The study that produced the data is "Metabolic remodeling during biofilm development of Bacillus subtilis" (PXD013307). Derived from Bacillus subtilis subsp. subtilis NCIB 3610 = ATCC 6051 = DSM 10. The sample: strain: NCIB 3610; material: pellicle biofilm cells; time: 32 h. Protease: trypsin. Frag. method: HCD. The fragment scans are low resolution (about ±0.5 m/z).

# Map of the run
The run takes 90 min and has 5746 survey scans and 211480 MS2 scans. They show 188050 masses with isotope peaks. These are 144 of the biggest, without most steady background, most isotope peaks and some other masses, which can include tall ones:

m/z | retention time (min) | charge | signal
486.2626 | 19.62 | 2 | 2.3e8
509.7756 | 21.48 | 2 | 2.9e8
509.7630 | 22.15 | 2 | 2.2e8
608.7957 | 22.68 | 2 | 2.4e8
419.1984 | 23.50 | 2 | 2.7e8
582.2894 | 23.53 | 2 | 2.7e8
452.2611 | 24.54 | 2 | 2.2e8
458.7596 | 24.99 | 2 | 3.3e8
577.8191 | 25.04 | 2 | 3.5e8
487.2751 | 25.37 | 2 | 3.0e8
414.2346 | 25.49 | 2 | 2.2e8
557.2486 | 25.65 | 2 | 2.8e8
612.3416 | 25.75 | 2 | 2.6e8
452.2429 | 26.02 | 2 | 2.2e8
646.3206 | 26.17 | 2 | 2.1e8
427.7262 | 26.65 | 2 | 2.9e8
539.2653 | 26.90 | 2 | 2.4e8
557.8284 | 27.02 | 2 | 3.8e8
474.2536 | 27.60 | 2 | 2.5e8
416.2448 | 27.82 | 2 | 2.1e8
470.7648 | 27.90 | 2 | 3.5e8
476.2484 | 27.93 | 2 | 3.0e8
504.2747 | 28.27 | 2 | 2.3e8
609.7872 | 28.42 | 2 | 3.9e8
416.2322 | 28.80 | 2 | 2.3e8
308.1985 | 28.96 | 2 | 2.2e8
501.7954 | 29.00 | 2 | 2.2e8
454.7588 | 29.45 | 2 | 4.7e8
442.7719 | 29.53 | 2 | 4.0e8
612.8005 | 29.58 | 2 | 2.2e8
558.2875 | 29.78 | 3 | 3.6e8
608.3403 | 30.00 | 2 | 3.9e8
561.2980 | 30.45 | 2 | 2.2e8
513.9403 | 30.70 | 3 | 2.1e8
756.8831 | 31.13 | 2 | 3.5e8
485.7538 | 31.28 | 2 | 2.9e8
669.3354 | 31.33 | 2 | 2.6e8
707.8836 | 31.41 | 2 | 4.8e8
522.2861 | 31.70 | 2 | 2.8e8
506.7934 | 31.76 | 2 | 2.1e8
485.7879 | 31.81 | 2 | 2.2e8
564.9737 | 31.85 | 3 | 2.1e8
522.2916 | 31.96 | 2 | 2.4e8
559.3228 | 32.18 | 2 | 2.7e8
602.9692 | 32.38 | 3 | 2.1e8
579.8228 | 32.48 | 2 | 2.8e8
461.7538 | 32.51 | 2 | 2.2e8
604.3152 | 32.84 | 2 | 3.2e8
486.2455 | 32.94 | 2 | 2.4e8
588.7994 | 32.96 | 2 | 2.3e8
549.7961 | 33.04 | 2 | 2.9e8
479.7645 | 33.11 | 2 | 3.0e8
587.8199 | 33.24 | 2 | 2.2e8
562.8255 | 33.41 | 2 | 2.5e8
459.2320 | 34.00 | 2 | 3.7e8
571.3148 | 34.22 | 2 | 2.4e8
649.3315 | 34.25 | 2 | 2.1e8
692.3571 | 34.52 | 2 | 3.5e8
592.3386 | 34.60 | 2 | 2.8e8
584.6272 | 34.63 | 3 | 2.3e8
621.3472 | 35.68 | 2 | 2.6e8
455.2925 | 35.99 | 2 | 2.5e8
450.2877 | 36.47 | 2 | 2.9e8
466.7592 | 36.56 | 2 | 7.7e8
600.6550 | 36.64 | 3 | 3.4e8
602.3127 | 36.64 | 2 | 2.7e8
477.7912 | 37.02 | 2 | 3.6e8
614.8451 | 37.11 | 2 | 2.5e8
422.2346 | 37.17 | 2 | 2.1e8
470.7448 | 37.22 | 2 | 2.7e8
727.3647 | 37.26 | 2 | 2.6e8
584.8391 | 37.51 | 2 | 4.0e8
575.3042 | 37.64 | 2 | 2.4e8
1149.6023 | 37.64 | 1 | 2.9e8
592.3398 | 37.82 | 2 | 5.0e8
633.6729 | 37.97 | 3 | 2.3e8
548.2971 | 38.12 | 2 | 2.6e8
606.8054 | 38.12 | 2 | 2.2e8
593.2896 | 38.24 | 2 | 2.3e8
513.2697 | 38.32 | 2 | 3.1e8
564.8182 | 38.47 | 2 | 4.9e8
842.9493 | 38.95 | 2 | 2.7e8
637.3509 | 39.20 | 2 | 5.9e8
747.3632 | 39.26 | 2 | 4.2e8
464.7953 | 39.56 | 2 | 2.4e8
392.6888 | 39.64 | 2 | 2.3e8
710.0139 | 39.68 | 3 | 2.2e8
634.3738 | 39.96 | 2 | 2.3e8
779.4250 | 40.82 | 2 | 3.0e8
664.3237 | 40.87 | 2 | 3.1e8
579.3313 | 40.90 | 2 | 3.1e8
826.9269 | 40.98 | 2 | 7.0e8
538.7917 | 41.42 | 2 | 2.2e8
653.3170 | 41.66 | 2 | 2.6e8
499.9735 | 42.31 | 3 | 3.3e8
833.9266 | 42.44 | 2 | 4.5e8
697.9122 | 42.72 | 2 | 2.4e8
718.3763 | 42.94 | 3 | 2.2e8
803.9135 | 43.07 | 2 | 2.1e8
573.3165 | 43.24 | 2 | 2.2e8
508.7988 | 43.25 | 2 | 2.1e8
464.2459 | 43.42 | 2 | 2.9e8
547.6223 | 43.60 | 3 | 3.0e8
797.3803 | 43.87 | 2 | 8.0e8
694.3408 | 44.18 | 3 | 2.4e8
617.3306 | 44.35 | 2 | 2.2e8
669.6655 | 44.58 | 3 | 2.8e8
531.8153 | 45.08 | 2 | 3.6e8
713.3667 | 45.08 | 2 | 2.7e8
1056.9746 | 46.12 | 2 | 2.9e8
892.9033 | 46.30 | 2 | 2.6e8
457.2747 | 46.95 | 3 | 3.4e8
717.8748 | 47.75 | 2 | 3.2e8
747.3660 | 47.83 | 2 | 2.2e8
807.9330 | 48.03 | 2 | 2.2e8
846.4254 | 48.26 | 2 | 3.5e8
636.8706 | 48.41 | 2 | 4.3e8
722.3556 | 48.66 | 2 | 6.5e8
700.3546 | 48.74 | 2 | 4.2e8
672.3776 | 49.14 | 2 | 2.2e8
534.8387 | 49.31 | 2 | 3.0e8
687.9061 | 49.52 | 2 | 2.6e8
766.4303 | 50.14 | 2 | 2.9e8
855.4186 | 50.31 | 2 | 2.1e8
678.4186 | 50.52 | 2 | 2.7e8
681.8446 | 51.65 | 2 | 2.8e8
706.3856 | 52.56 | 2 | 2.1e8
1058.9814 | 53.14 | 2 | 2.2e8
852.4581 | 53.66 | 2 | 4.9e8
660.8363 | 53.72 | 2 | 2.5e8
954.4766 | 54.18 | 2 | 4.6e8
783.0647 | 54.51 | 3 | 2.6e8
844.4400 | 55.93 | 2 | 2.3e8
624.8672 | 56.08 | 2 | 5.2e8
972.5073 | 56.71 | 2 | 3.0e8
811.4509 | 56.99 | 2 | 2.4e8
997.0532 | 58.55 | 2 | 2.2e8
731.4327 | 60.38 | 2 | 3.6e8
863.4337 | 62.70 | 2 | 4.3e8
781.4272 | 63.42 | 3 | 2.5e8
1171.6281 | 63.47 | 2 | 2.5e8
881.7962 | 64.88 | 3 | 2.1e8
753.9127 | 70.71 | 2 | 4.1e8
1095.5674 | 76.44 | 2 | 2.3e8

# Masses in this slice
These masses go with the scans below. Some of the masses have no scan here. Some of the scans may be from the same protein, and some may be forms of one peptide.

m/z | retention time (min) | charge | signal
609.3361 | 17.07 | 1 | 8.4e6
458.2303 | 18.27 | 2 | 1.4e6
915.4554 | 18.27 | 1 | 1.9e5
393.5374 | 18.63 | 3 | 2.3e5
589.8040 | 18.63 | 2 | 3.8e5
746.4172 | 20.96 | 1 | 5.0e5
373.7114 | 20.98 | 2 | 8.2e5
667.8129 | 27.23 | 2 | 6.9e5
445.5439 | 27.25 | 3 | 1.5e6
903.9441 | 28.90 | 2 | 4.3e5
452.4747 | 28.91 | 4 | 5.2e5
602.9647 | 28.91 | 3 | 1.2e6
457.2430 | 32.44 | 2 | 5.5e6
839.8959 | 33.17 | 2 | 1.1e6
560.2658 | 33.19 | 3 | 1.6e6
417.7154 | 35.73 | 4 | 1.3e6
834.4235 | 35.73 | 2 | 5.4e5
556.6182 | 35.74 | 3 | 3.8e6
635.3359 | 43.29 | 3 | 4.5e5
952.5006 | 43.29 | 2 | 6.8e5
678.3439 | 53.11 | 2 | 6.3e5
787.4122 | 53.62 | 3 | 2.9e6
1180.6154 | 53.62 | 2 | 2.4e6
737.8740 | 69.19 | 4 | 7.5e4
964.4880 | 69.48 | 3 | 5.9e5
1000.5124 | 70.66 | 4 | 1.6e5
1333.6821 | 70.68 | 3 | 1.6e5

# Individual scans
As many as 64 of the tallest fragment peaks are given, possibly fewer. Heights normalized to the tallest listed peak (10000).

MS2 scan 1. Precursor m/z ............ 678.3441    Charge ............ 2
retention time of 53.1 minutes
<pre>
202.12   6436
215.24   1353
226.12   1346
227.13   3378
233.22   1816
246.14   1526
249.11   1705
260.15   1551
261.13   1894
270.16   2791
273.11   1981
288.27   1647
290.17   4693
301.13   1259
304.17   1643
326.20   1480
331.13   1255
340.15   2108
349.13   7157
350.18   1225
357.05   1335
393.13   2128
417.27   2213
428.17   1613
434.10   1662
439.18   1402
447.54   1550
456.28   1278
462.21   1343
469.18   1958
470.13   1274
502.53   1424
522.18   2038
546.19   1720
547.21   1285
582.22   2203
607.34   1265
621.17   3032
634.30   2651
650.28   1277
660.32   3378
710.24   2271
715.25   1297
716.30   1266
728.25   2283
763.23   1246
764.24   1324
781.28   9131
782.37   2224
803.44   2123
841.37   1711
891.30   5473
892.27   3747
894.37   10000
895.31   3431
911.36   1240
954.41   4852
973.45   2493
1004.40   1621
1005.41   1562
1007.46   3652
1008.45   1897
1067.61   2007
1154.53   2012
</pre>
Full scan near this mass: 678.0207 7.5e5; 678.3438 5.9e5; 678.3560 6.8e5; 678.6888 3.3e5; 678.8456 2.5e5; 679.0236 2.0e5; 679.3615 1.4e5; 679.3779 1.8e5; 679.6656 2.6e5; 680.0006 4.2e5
Ranking:
1. SNFLLC(cam)VEFAR: 99%
From: Uncharacterized oxidoreductase YjdA (yjdA, O31642)
Assigned peaks:
* 202.12 = b2
* 246.14 = y2
* 331.13 = b3-H2O
* 349.13 = b3
* 350.18 = b3 13C
* 393.13 = y3
* 434.10 = a4
* 462.21 = b4
* 522.18 = y4
* 621.17 = y5
* 764.24 = y6-NH3
* 781.28 = y6
* 782.37 = y6 13C
* 894.37 = y7
* 895.31 = y7 13C
* 1007.46 = y8
* 1008.45 = y8 13C
* 1154.53 = y9

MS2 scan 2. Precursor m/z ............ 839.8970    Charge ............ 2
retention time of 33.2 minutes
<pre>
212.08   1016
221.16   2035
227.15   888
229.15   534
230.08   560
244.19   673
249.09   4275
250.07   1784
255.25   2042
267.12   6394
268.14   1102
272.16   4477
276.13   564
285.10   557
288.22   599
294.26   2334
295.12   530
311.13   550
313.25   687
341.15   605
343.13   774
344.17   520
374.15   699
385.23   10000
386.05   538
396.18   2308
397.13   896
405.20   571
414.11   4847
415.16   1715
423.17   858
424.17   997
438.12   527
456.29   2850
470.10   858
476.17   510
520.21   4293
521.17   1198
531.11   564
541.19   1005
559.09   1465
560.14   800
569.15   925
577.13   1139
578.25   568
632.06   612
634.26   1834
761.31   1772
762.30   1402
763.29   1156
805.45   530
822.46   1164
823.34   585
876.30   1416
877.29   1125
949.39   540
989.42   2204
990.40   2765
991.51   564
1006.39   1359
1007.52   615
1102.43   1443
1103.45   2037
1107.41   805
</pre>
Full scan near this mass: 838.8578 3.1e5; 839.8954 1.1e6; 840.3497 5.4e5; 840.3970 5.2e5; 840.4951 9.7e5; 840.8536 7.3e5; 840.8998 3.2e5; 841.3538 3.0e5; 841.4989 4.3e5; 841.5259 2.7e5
Ranking:
1. EHFYIIDEQNNTR: 99%
From: Sigma-w pathway protein YsdB (ysdB, P94520)
Assigned peaks:
* 249.09 = b2-H2O
* 267.12 = b2
* 276.13 = y2
* 396.18 = b3-H2O
* 414.11 = b3
* 415.16 = b3 13C
* 559.09 = b4-H2O
* 577.13 = b4
* 578.25 = b4 13C
* 761.31 = y6
* 876.30 = y7
* 989.42 = y8
* 1102.43 = y9

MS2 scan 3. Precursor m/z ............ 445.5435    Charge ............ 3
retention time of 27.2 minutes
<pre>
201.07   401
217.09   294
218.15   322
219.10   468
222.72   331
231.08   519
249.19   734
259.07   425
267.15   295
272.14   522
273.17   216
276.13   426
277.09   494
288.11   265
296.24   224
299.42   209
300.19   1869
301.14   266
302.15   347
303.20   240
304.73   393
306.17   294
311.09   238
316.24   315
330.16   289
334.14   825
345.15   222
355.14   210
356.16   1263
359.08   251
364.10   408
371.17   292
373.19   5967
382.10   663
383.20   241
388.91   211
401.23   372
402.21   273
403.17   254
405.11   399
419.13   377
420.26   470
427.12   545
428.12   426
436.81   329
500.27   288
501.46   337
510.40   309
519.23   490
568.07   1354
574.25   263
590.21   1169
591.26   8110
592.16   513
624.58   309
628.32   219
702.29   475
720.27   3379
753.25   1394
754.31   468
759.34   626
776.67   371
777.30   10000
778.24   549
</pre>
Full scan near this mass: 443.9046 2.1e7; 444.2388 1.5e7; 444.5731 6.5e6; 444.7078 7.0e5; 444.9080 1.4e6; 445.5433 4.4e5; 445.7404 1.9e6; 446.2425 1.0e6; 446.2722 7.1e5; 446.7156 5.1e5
Ranking:
1. SLDEHYAVNMR: 99%
From: Uncharacterized oxidoreductase YjdA (yjdA, O31642)
Assigned peaks:
* 201.07 = b2
* 306.17 = y2
* 316.24 = b3
* 373.19 = b6^2
* 420.26 = y3
* 519.23 = y4
* 568.07 = y9^2
* 590.21 = y5
* 753.25 = y6
* 754.31 = y6 13C

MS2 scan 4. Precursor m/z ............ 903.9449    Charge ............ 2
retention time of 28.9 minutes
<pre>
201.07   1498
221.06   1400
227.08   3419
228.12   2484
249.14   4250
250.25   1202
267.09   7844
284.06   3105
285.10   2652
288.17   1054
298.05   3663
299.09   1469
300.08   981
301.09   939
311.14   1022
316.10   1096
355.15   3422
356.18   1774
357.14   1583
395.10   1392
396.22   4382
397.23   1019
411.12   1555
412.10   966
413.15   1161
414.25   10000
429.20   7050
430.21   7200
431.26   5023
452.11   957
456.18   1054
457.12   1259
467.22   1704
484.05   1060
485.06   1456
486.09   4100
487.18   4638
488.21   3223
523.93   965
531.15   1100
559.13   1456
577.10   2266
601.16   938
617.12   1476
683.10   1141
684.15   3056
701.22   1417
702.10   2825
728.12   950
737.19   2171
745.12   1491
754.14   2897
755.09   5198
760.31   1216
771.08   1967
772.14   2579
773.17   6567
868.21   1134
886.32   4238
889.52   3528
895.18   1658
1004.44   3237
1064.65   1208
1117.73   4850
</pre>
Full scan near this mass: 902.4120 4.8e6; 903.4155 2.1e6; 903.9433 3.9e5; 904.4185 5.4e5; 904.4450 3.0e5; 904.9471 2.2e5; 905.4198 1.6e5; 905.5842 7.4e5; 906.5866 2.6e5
Relative to scan 2, the neutral mass is about 128.10 Da heavier. Recurring here: that scan's b2, b3 and b4. Moved by the same mass: that scan's y6 to 889.52 (y7 here), y7 to 1004.44 (y8 here), y8 to 1117.73 (y9 here).
Ranking:
1. EHFYIIDEQNNTRK: 99%
From: Sigma-w pathway protein YsdB (ysdB, P94520)
Assigned peaks:
* 249.14 = b2-H2O
* 267.09 = b2
* 396.22 = b3-H2O
* 397.23 = b3-H2O 13C
* 414.25 = b3
* 577.10 = b4
* 760.31 = y6
* 771.08 = y12^2
* 889.52 = y7
* 895.18 = parent-H2O^2
* 1004.44 = y8
* 1117.73 = y9

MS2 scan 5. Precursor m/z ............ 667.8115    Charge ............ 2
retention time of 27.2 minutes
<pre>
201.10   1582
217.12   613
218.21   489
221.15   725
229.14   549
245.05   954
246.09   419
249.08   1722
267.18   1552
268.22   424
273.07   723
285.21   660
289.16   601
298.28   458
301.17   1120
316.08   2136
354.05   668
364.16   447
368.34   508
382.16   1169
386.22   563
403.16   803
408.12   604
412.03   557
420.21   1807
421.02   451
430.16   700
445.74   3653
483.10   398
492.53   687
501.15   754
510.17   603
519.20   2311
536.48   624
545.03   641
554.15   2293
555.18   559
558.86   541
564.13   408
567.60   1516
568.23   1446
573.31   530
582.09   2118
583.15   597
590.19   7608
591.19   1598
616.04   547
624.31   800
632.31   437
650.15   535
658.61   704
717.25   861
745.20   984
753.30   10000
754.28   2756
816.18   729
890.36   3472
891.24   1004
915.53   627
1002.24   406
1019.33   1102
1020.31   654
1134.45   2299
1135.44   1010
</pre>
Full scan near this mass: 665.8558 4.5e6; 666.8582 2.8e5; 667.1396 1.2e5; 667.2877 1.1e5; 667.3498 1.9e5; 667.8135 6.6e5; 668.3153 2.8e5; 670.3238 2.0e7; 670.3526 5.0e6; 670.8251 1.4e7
Same neutral mass as scan 3, in a different charge state and at about the same time. The peaks in common include that scan's b2, b3, y3, y4, y5, y6 and y9^2.
Ranking:
1. SLDEHYAVNMR: 99%
From: Uncharacterized oxidoreductase YjdA (yjdA, O31642)
Assigned peaks:
* 201.10 = b2
* 289.16 = y2-NH3
* 316.08 = b3
* 403.16 = y3-NH3
* 420.21 = y3
* 421.02 = y3 13C
* 445.74 = y7^2
* 510.17 = y8^2
* 519.20 = y4
* 554.15 = a5
* 564.13 = b5-H2O
* 567.60 = y9^2
* 573.31 = y5-NH3
* 582.09 = b5
* 583.15 = b5 13C
* 590.19 = y5
* 591.19 = y5 13C
* 624.31 = y10^2
* 717.25 = a6
* 745.20 = b6
* 753.30 = y6
* 754.28 = y6 13C
* 816.18 = b7
* 890.36 = y7
* 891.24 = y7 13C
* 1019.33 = y8
* 1020.31 = y8 13C
* 1134.45 = y9
* 1135.44 = y9 13C

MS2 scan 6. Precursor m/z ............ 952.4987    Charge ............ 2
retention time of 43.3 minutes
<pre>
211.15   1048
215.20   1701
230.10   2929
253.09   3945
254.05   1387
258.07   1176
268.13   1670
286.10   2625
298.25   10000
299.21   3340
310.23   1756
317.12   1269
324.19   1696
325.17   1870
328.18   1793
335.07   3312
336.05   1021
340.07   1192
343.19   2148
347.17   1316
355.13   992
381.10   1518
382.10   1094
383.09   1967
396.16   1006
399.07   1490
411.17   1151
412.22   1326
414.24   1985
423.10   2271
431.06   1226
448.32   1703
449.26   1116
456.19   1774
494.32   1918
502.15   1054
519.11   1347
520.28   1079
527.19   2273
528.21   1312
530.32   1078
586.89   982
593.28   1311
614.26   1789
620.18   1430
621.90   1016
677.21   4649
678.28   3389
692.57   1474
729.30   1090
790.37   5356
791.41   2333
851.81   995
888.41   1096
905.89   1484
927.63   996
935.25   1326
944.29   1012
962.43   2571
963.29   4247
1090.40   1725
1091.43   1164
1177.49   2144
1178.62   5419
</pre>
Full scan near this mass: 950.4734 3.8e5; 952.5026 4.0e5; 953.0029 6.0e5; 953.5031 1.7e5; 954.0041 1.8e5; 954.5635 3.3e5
Ranking:
1. IALITGASSQGDIGTAIC(cam)R: 99%
From: Uncharacterized oxidoreductase YjdA (yjdA, O31642)
Assigned peaks:
* 298.25 = b3
* 317.12 = y2-H2O
* 335.07 = y2
* 411.17 = b4
* 448.32 = y3
* 494.32 = b5-H2O
* 502.15 = y4-NH3
* 519.11 = y4
* 620.18 = y5
* 677.21 = y6
* 790.37 = y7
* 791.41 = y7 13C
* 888.41 = y8-NH3
* 962.43 = y9
* 1090.40 = y10
* 1091.43 = y10 13C
* 1177.49 = y11

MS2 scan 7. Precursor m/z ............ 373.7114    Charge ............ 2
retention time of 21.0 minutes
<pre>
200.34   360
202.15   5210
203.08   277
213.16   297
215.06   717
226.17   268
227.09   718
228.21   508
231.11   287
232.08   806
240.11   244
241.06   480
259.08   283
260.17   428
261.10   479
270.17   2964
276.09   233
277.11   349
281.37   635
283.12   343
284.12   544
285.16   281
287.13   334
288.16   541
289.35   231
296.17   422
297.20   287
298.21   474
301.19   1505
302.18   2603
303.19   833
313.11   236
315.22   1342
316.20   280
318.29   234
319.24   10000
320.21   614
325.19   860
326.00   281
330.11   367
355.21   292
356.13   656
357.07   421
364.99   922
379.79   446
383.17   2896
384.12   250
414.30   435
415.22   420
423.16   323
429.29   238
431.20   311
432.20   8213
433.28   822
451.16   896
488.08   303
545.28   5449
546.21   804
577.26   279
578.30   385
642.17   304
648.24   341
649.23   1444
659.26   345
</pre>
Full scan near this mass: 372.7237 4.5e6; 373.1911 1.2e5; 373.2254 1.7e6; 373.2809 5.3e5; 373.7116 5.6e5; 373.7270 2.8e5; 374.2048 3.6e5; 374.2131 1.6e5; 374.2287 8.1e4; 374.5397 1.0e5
Ranking:
1. SNLISGR: 85%
From: Uncharacterized oxidoreductase YjdA (yjdA, O31642)
Assigned peaks:
* 202.15 = b2
* 232.08 = y2
* 287.13 = a3
* 298.21 = b3-NH3
* 301.19 = y3-H2O
* 302.18 = y3-NH3
* 315.22 = b3
* 319.24 = y3
* 364.99 = parent-H2O^2
* 432.20 = y4
* 433.28 = y4 13C
* 545.28 = y5
* 546.21 = y5 13C

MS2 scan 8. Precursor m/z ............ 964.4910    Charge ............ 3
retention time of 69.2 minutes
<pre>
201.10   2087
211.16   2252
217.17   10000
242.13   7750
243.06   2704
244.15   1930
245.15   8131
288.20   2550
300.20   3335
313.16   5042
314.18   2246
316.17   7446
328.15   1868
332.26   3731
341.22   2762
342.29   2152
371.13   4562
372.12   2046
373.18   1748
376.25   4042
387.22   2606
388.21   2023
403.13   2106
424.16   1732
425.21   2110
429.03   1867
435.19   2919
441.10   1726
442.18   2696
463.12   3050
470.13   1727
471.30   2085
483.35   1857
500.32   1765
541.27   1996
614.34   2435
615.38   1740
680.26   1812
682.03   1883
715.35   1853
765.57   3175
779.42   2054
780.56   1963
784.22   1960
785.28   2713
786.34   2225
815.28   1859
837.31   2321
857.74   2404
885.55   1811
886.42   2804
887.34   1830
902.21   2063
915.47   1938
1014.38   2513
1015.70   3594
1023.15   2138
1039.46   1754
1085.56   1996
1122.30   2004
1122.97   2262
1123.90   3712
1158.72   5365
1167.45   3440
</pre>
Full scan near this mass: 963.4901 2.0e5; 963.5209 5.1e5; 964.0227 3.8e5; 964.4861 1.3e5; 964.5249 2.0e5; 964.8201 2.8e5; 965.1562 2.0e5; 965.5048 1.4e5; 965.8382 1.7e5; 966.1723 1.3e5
Ranking:
1. MIAFLASDEAEWITGQIIHSEGGFIR: 90%
From: Uncharacterized oxidoreductase YjdA (yjdA, O31642)
Assigned peaks:
* 217.17 = a2
* 245.15 = b2
* 288.20 = y2
* 316.17 = b3
* 435.19 = y3
* 463.12 = b4
* 765.57 = y7
* 857.74 = y15^2
* 1015.70 = y9
* 1122.97 = y20^2
* 1158.72 = y21^2

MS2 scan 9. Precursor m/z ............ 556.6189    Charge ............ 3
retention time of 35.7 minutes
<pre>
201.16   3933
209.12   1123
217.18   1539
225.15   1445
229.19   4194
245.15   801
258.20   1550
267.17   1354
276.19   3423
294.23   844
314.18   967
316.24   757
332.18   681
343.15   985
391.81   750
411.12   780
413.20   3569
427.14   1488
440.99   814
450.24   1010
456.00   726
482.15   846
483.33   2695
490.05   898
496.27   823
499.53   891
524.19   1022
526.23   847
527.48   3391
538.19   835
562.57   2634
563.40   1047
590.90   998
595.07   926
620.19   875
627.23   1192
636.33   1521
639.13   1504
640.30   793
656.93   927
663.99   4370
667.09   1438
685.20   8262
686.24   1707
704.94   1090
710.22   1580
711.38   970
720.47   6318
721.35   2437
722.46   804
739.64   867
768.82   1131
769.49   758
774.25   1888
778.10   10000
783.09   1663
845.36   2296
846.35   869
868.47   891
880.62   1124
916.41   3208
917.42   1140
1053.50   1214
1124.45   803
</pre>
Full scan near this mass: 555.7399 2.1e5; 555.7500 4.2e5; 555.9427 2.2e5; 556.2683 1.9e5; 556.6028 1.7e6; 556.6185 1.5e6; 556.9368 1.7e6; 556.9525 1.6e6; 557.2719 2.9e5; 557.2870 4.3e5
Ranking:
1. IDLSDAHAAFTIHEK: 99%
From: Uncharacterized oxidoreductase YjdA (yjdA, O31642)
Assigned peaks:
* 201.16 = a2
* 229.19 = b2
* 276.19 = y2
* 314.18 = a3 or y5^2
* 411.12 = b4-H2O
* 413.20 = y3
* 526.23 = y4
* 527.48 = y9^2
* 620.19 = y11^2
* 627.23 = y5
* 663.99 = y12^2
* 720.47 = y13^2
* 774.25 = y6
* 778.10 = y14^2
* 845.36 = y7
* 846.35 = y7 13C
* 916.41 = y8
* 917.42 = y8 13C
* 1053.50 = y9
* 1124.45 = y10

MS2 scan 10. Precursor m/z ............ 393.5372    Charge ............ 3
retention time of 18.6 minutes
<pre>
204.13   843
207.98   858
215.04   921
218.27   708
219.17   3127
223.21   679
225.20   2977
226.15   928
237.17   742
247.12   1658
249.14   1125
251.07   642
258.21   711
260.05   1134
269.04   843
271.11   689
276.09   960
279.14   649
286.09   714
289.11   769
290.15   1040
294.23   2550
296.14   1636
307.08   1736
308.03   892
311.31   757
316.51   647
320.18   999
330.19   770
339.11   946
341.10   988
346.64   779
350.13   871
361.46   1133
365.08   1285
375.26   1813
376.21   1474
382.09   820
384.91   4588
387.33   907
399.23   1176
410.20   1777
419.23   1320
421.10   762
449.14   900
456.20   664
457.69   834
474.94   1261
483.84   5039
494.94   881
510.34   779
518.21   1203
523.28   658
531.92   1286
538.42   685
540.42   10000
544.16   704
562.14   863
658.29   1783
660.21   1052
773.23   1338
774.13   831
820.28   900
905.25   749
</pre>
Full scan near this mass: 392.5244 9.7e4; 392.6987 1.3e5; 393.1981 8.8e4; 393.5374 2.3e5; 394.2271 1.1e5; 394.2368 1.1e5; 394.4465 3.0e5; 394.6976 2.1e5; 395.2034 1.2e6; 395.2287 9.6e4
Ranking:
1. VLERYPNC(cam)K: 99%
From: Sigma-w pathway protein YsdB (ysdB, P94520)
Assigned peaks:
* 260.05 = y4^2
* 289.11 = y2-H2O
* 290.15 = y2-NH3
* 307.08 = y2
* 341.10 = y5^2
* 419.23 = y6^2
* 421.10 = y3
* 483.84 = y7^2
* 518.21 = y4
* 540.42 = y8^2

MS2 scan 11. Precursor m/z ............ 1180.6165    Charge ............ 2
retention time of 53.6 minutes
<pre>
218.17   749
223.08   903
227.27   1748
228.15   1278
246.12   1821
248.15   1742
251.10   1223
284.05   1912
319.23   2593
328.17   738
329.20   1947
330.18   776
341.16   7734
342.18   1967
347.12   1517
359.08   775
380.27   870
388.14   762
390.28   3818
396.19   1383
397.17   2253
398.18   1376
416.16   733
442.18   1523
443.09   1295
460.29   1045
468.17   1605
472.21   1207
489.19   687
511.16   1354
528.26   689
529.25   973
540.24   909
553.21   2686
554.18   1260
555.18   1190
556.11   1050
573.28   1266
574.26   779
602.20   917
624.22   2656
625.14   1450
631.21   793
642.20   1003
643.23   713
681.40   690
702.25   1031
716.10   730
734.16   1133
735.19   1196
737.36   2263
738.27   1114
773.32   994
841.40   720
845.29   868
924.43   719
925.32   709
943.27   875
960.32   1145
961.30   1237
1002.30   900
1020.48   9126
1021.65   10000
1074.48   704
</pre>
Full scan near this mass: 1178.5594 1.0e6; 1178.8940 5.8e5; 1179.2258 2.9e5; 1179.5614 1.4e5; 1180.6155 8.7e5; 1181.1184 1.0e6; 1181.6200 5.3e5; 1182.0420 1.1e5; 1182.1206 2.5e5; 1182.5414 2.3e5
Ranking:
1. IINMTSGQDLGPLPGELAYAATK: 99%
From: Uncharacterized oxidoreductase YjdA (yjdA, O31642)
Assigned peaks:
* 227.27 = b2
* 248.15 = y2
* 319.23 = y3
* 341.16 = b3
* 390.28 = y4
* 472.21 = b4
* 553.21 = y5
* 554.18 = y5 13C
* 573.28 = b5
* 624.22 = y6
* 625.14 = y6 13C
* 642.20 = b6-H2O
* 737.36 = y7
* 738.27 = y7 13C
* 845.29 = b8
* 960.32 = b9
* 1020.48 = y10

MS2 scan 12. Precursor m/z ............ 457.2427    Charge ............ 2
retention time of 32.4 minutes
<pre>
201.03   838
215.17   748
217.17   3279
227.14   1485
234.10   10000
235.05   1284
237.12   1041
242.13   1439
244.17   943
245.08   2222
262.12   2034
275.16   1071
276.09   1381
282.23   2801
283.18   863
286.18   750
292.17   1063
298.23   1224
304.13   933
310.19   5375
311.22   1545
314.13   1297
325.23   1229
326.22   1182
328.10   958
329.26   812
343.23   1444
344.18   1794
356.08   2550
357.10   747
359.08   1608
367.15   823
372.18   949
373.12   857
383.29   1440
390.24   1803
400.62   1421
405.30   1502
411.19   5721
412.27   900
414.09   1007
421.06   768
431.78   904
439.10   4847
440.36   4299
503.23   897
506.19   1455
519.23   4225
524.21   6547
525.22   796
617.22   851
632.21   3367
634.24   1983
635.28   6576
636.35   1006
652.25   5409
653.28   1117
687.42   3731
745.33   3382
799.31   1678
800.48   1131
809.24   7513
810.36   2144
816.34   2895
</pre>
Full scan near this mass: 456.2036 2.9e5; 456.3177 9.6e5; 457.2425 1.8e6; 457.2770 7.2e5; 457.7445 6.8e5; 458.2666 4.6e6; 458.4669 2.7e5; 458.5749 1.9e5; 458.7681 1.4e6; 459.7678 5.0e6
Ranking:
1. NFQLTYK: 99%
From: Sigma-w pathway protein YsdB (ysdB, P94520)
Assigned peaks:
* 234.10 = a2
* 244.17 = b2-H2O
* 245.08 = b2-NH3
* 262.12 = b2
* 292.17 = y2-H2O
* 310.19 = y2
* 372.18 = b3-H2O
* 390.24 = b3
* 411.19 = y3
* 412.27 = y3 13C
* 503.23 = b4
* 524.21 = y4
* 525.22 = y4 13C
* 652.25 = y5
* 653.28 = y5 13C
* 799.31 = y6

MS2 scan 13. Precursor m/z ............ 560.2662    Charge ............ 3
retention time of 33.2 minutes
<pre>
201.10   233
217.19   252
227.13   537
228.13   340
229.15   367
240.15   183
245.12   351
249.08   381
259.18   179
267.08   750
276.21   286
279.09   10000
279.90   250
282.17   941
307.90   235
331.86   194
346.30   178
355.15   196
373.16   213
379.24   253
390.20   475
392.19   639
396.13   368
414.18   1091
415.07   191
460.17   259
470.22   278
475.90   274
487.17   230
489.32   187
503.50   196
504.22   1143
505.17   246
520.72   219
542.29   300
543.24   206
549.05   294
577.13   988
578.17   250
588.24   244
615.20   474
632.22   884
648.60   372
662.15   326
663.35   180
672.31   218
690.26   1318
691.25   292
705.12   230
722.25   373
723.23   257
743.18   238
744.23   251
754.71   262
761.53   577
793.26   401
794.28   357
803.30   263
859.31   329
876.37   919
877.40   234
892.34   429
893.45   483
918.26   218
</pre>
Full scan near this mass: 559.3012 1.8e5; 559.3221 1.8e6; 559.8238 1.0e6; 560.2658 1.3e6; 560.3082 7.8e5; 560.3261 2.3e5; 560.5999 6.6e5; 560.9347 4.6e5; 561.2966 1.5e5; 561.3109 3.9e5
Same neutral mass as scan 2, at another charge and at about the same time. The peaks in common include that scan's b2, b3, b4, y2 and y7.
Ranking:
1. EHFYIIDEQNNTR: 99%
From: Sigma-w pathway protein YsdB (ysdB, P94520)
Assigned peaks:
* 249.08 = b2-H2O
* 267.08 = b2
* 276.21 = y2
* 390.20 = y3
* 396.13 = b3-H2O
* 414.18 = b3
* 415.07 = b3 13C
* 504.22 = y4
* 505.17 = y4 13C
* 577.13 = b4
* 578.17 = b4 13C
* 588.24 = b9^2
* 632.22 = y5
* 672.31 = b5-H2O
* 690.26 = b5
* 691.25 = b5 13C
* 803.30 = b6
* 876.37 = y7
* 877.40 = y7 13C

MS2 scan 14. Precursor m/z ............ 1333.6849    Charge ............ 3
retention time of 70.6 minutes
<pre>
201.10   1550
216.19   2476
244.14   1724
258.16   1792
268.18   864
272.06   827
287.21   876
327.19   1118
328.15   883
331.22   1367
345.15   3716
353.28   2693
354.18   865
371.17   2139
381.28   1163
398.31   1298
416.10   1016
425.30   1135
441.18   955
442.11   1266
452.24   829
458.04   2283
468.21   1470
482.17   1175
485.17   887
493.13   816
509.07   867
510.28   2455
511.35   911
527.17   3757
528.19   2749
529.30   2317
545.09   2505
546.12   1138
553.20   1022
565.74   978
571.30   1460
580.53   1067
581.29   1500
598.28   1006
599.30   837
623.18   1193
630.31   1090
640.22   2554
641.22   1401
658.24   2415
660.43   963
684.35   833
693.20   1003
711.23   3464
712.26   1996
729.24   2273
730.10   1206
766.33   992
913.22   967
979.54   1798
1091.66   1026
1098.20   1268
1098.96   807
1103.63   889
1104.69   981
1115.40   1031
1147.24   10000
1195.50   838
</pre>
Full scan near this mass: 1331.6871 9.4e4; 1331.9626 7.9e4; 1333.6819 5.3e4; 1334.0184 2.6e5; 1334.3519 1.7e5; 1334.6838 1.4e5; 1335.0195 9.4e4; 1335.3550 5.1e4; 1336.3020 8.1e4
Ranking:
1. SLSQELAPLGITVNAVNPGPTDSTWMTDEIRNFLSPK: 90%
From: Uncharacterized oxidoreductase YjdA (yjdA, O31642)
Assigned peaks:
* 201.10 = b2
* 244.14 = y2
* 331.22 = y3
* 353.28 = y6^2
* 416.10 = b4
* 527.17 = b5-H2O
* 545.09 = b5
* 546.12 = b5 13C
* 640.22 = b6-H2O
* 641.22 = b6-H2O 13C
* 658.24 = b6
* 660.43 = y11^2
* 711.23 = b7-H2O
* 712.26 = b7-H2O 13C
* 729.24 = b7
* 730.10 = b7 13C
* 1098.20 = y19^2
* 1103.63 = y9

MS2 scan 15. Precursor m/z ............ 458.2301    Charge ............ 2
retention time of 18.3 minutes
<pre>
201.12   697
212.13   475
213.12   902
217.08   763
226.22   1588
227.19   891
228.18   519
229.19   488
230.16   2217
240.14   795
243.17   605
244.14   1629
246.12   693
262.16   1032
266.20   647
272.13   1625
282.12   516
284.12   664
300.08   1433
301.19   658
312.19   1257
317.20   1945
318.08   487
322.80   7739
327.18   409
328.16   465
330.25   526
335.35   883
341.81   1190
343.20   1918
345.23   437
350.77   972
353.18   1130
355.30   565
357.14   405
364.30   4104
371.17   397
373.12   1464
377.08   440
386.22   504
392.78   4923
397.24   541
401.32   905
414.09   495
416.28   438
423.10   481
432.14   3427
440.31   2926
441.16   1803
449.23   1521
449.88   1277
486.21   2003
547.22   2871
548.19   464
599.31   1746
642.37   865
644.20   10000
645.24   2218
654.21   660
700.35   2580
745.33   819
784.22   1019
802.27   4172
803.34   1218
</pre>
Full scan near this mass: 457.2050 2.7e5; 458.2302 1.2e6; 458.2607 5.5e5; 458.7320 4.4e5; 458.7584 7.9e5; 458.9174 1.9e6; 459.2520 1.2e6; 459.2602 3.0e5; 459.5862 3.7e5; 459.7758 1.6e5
Ranking:
1. IGTPDDAAR: 99%
From: Uncharacterized oxidoreductase YjdA (yjdA, O31642)
Assigned peaks:
* 244.14 = a3
* 246.12 = y2
* 272.13 = b3
* 317.20 = y3
* 322.80 = y6^2
* 364.30 = y7-H2O^2
* 373.12 = y7^2
* 392.78 = y8-H2O^2
* 414.09 = y4-H2O
* 432.14 = y4
* 449.23 = parent-H2O^2
* 547.22 = y5
* 548.19 = y5 13C
* 599.31 = b6
* 644.20 = y6
* 645.24 = y6 13C
* 745.33 = y7
* 802.27 = y8
* 803.34 = y8 13C

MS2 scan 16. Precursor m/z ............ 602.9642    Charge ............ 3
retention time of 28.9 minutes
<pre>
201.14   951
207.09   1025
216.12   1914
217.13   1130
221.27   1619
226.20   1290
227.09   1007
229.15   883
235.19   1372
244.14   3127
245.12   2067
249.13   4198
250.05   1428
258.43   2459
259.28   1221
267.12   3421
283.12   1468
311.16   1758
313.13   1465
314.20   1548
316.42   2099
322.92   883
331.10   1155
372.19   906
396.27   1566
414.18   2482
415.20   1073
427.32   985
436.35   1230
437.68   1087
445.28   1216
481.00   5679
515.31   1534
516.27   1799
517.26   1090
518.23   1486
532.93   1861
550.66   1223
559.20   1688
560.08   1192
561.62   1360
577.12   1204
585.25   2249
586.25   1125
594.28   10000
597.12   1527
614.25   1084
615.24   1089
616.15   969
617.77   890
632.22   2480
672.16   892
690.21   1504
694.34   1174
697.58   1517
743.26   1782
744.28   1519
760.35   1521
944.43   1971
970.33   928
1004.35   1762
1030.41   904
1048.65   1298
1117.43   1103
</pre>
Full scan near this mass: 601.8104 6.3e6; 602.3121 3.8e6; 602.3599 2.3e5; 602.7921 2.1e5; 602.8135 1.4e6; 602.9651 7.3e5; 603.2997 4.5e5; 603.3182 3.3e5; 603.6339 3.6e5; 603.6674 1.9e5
Same neutral mass as scan 4, at another charge and at about the same time. Shared peaks include that scan's b2, b3, b4, y6, y8 and y9.
Ranking:
1. EHFYIIDEQNNTRK: 99%
From: Sigma-w pathway protein YsdB (ysdB, P94520)
Assigned peaks:
* 249.13 = b2-H2O
* 267.12 = b2
* 414.18 = b3
* 445.28 = y7^2
* 518.23 = y4
* 559.20 = y9^2 or b4-H2O
* 577.12 = b4
* 597.12 = parent-H2O^3
* 614.25 = y5-H2O
* 632.22 = y5
* 690.21 = b5
* 697.58 = y11^2
* 760.35 = y6
* 1004.35 = y8
* 1117.43 = y9

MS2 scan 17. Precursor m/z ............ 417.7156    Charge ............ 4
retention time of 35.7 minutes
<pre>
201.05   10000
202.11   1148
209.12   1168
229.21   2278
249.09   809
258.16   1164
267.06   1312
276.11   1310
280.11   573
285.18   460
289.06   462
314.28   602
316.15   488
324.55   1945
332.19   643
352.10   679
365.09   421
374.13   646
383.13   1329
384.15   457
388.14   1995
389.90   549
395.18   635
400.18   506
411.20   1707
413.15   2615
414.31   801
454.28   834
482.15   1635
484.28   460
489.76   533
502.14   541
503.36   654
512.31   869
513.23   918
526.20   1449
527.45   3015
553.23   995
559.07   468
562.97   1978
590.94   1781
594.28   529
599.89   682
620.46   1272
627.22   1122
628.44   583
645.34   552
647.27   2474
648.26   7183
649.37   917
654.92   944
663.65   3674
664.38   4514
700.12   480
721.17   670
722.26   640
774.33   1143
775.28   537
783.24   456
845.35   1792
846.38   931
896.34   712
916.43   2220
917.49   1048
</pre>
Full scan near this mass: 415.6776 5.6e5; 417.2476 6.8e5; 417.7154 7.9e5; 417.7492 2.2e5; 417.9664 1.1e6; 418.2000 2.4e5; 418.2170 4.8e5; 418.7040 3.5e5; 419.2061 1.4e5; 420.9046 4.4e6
The same neutral mass as scan 9, at another charge and at about the same time. The peaks in common include that scan's y4, y5, y6, y7, y8, y9^2, y11^2 and y12^2.
Ranking:
1. IDLSDAHAAFTIHEK: 99%
From: Uncharacterized oxidoreductase YjdA (yjdA, O31642)
Assigned peaks:
* 201.05 = a2
* 276.11 = y2
* 395.18 = y3-H2O
* 411.20 = b4-H2O
* 413.15 = y3
* 414.31 = y3 13C
* 512.31 = b10-H2O^2
* 526.20 = y4
* 527.45 = y9^2
* 562.97 = y10^2 or b11-H2O^2
* 620.46 = y11^2
* 627.22 = y5
* 654.92 = y12-H2O^2
* 663.65 = y12^2
* 774.33 = y6
* 775.28 = y6 13C
* 845.35 = y7
* 846.38 = y7 13C
* 916.43 = y8
* 917.49 = y8 13C

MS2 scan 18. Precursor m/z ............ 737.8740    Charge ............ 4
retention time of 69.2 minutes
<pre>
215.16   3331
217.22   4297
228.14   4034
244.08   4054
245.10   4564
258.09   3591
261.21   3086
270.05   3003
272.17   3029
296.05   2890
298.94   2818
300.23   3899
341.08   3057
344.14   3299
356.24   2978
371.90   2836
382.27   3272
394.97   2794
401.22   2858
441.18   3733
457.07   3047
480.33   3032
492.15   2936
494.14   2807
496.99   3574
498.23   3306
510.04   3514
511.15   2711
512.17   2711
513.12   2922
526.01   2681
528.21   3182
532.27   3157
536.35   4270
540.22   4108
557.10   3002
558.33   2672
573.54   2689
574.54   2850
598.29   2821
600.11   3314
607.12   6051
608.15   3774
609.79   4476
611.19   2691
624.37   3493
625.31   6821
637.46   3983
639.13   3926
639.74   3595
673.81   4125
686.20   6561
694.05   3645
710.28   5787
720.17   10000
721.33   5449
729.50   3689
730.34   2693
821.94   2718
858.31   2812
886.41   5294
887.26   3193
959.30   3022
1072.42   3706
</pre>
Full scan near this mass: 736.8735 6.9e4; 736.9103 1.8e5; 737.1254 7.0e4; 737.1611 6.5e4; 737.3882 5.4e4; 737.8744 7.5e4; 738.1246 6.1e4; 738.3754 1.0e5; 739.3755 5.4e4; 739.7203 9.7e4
Against scan 8, the neutral mass is about 57.02 Da heavier. Shared peaks include that scan's b2. Shifted by that mass, divided by the ion's charge: scan 8's y3 to 492.15 (y4 here), y9 to 1072.42 (y10 here), y15^2 to 886.41 (y16^2 here).
Ranking:
1. MIAFLASDEAEWITGQIIHSEGGFIRG: 90%
From: Uncharacterized oxidoreductase YjdA (yjdA, O31642)
Assigned peaks:
* 217.22 = a2
* 245.10 = b2
* 492.15 = y4
* 686.20 = y13^2
* 886.41 = y16^2
* 959.30 = y9
* 1072.42 = y10

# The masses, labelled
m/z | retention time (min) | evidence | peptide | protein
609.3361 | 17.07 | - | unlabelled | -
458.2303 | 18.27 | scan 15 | IGTPDDAAR | yjdA
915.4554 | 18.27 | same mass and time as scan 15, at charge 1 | IGTPDDAAR | yjdA
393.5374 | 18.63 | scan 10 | VLERYPNC(cam)K | ysdB
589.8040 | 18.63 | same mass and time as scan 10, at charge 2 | VLERYPNC(cam)K | ysdB
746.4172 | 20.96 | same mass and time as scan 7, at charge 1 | SNLISGR | yjdA
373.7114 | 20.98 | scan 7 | SNLISGR | yjdA
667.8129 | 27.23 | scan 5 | SLDEHYAVNMR | yjdA
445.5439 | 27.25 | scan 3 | SLDEHYAVNMR | yjdA
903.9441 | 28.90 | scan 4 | EHFYIIDEQNNTRK | ysdB
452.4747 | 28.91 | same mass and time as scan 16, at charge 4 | EHFYIIDEQNNTRK | ysdB
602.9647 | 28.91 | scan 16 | EHFYIIDEQNNTRK | ysdB
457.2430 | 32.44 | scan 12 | NFQLTYK | ysdB
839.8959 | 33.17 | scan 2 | EHFYIIDEQNNTR | ysdB
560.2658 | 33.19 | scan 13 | EHFYIIDEQNNTR | ysdB
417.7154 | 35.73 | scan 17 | IDLSDAHAAFTIHEK | yjdA
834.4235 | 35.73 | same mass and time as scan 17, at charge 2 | IDLSDAHAAFTIHEK | yjdA
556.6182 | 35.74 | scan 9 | IDLSDAHAAFTIHEK | yjdA
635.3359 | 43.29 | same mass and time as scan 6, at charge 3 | IALITGASSQGDIGTAIC(cam)R | yjdA
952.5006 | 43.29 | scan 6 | IALITGASSQGDIGTAIC(cam)R | yjdA
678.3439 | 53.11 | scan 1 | SNFLLC(cam)VEFAR | yjdA
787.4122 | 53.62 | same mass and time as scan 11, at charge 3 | IINMTSGQDLGPLPGELAYAATK | yjdA
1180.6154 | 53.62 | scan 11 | IINMTSGQDLGPLPGELAYAATK | yjdA
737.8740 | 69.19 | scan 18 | MIAFLASDEAEWITGQIIHSEGGFIRG | yjdA
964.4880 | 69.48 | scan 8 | MIAFLASDEAEWITGQIIHSEGGFIR | yjdA
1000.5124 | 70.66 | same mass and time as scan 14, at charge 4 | SLSQELAPLGITVNAVNPGPTDSTWMTDEIRNFLSPK | yjdA
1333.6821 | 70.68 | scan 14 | SLSQELAPLGITVNAVNPGPTDSTWMTDEIRNFLSPK | yjdA

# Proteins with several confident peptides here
- Scans 1, 3, 5, 6, 7, 8, 9, 11, 14, 15, 17 and 18: 10 peptides of Uncharacterized oxidoreductase YjdA (yjdA, O31642). These scans cover residues 8-26, 66-80, 110-131, 136-165, 174-210 and 216-251 of its 251 residues.
- Scans 2, 4, 10, 12, 13 and 16: 4 peptides of Sigma-w pathway protein YsdB (ysdB, P94520). These scans cover residues 39-59 and 106-114 of its 130 residues.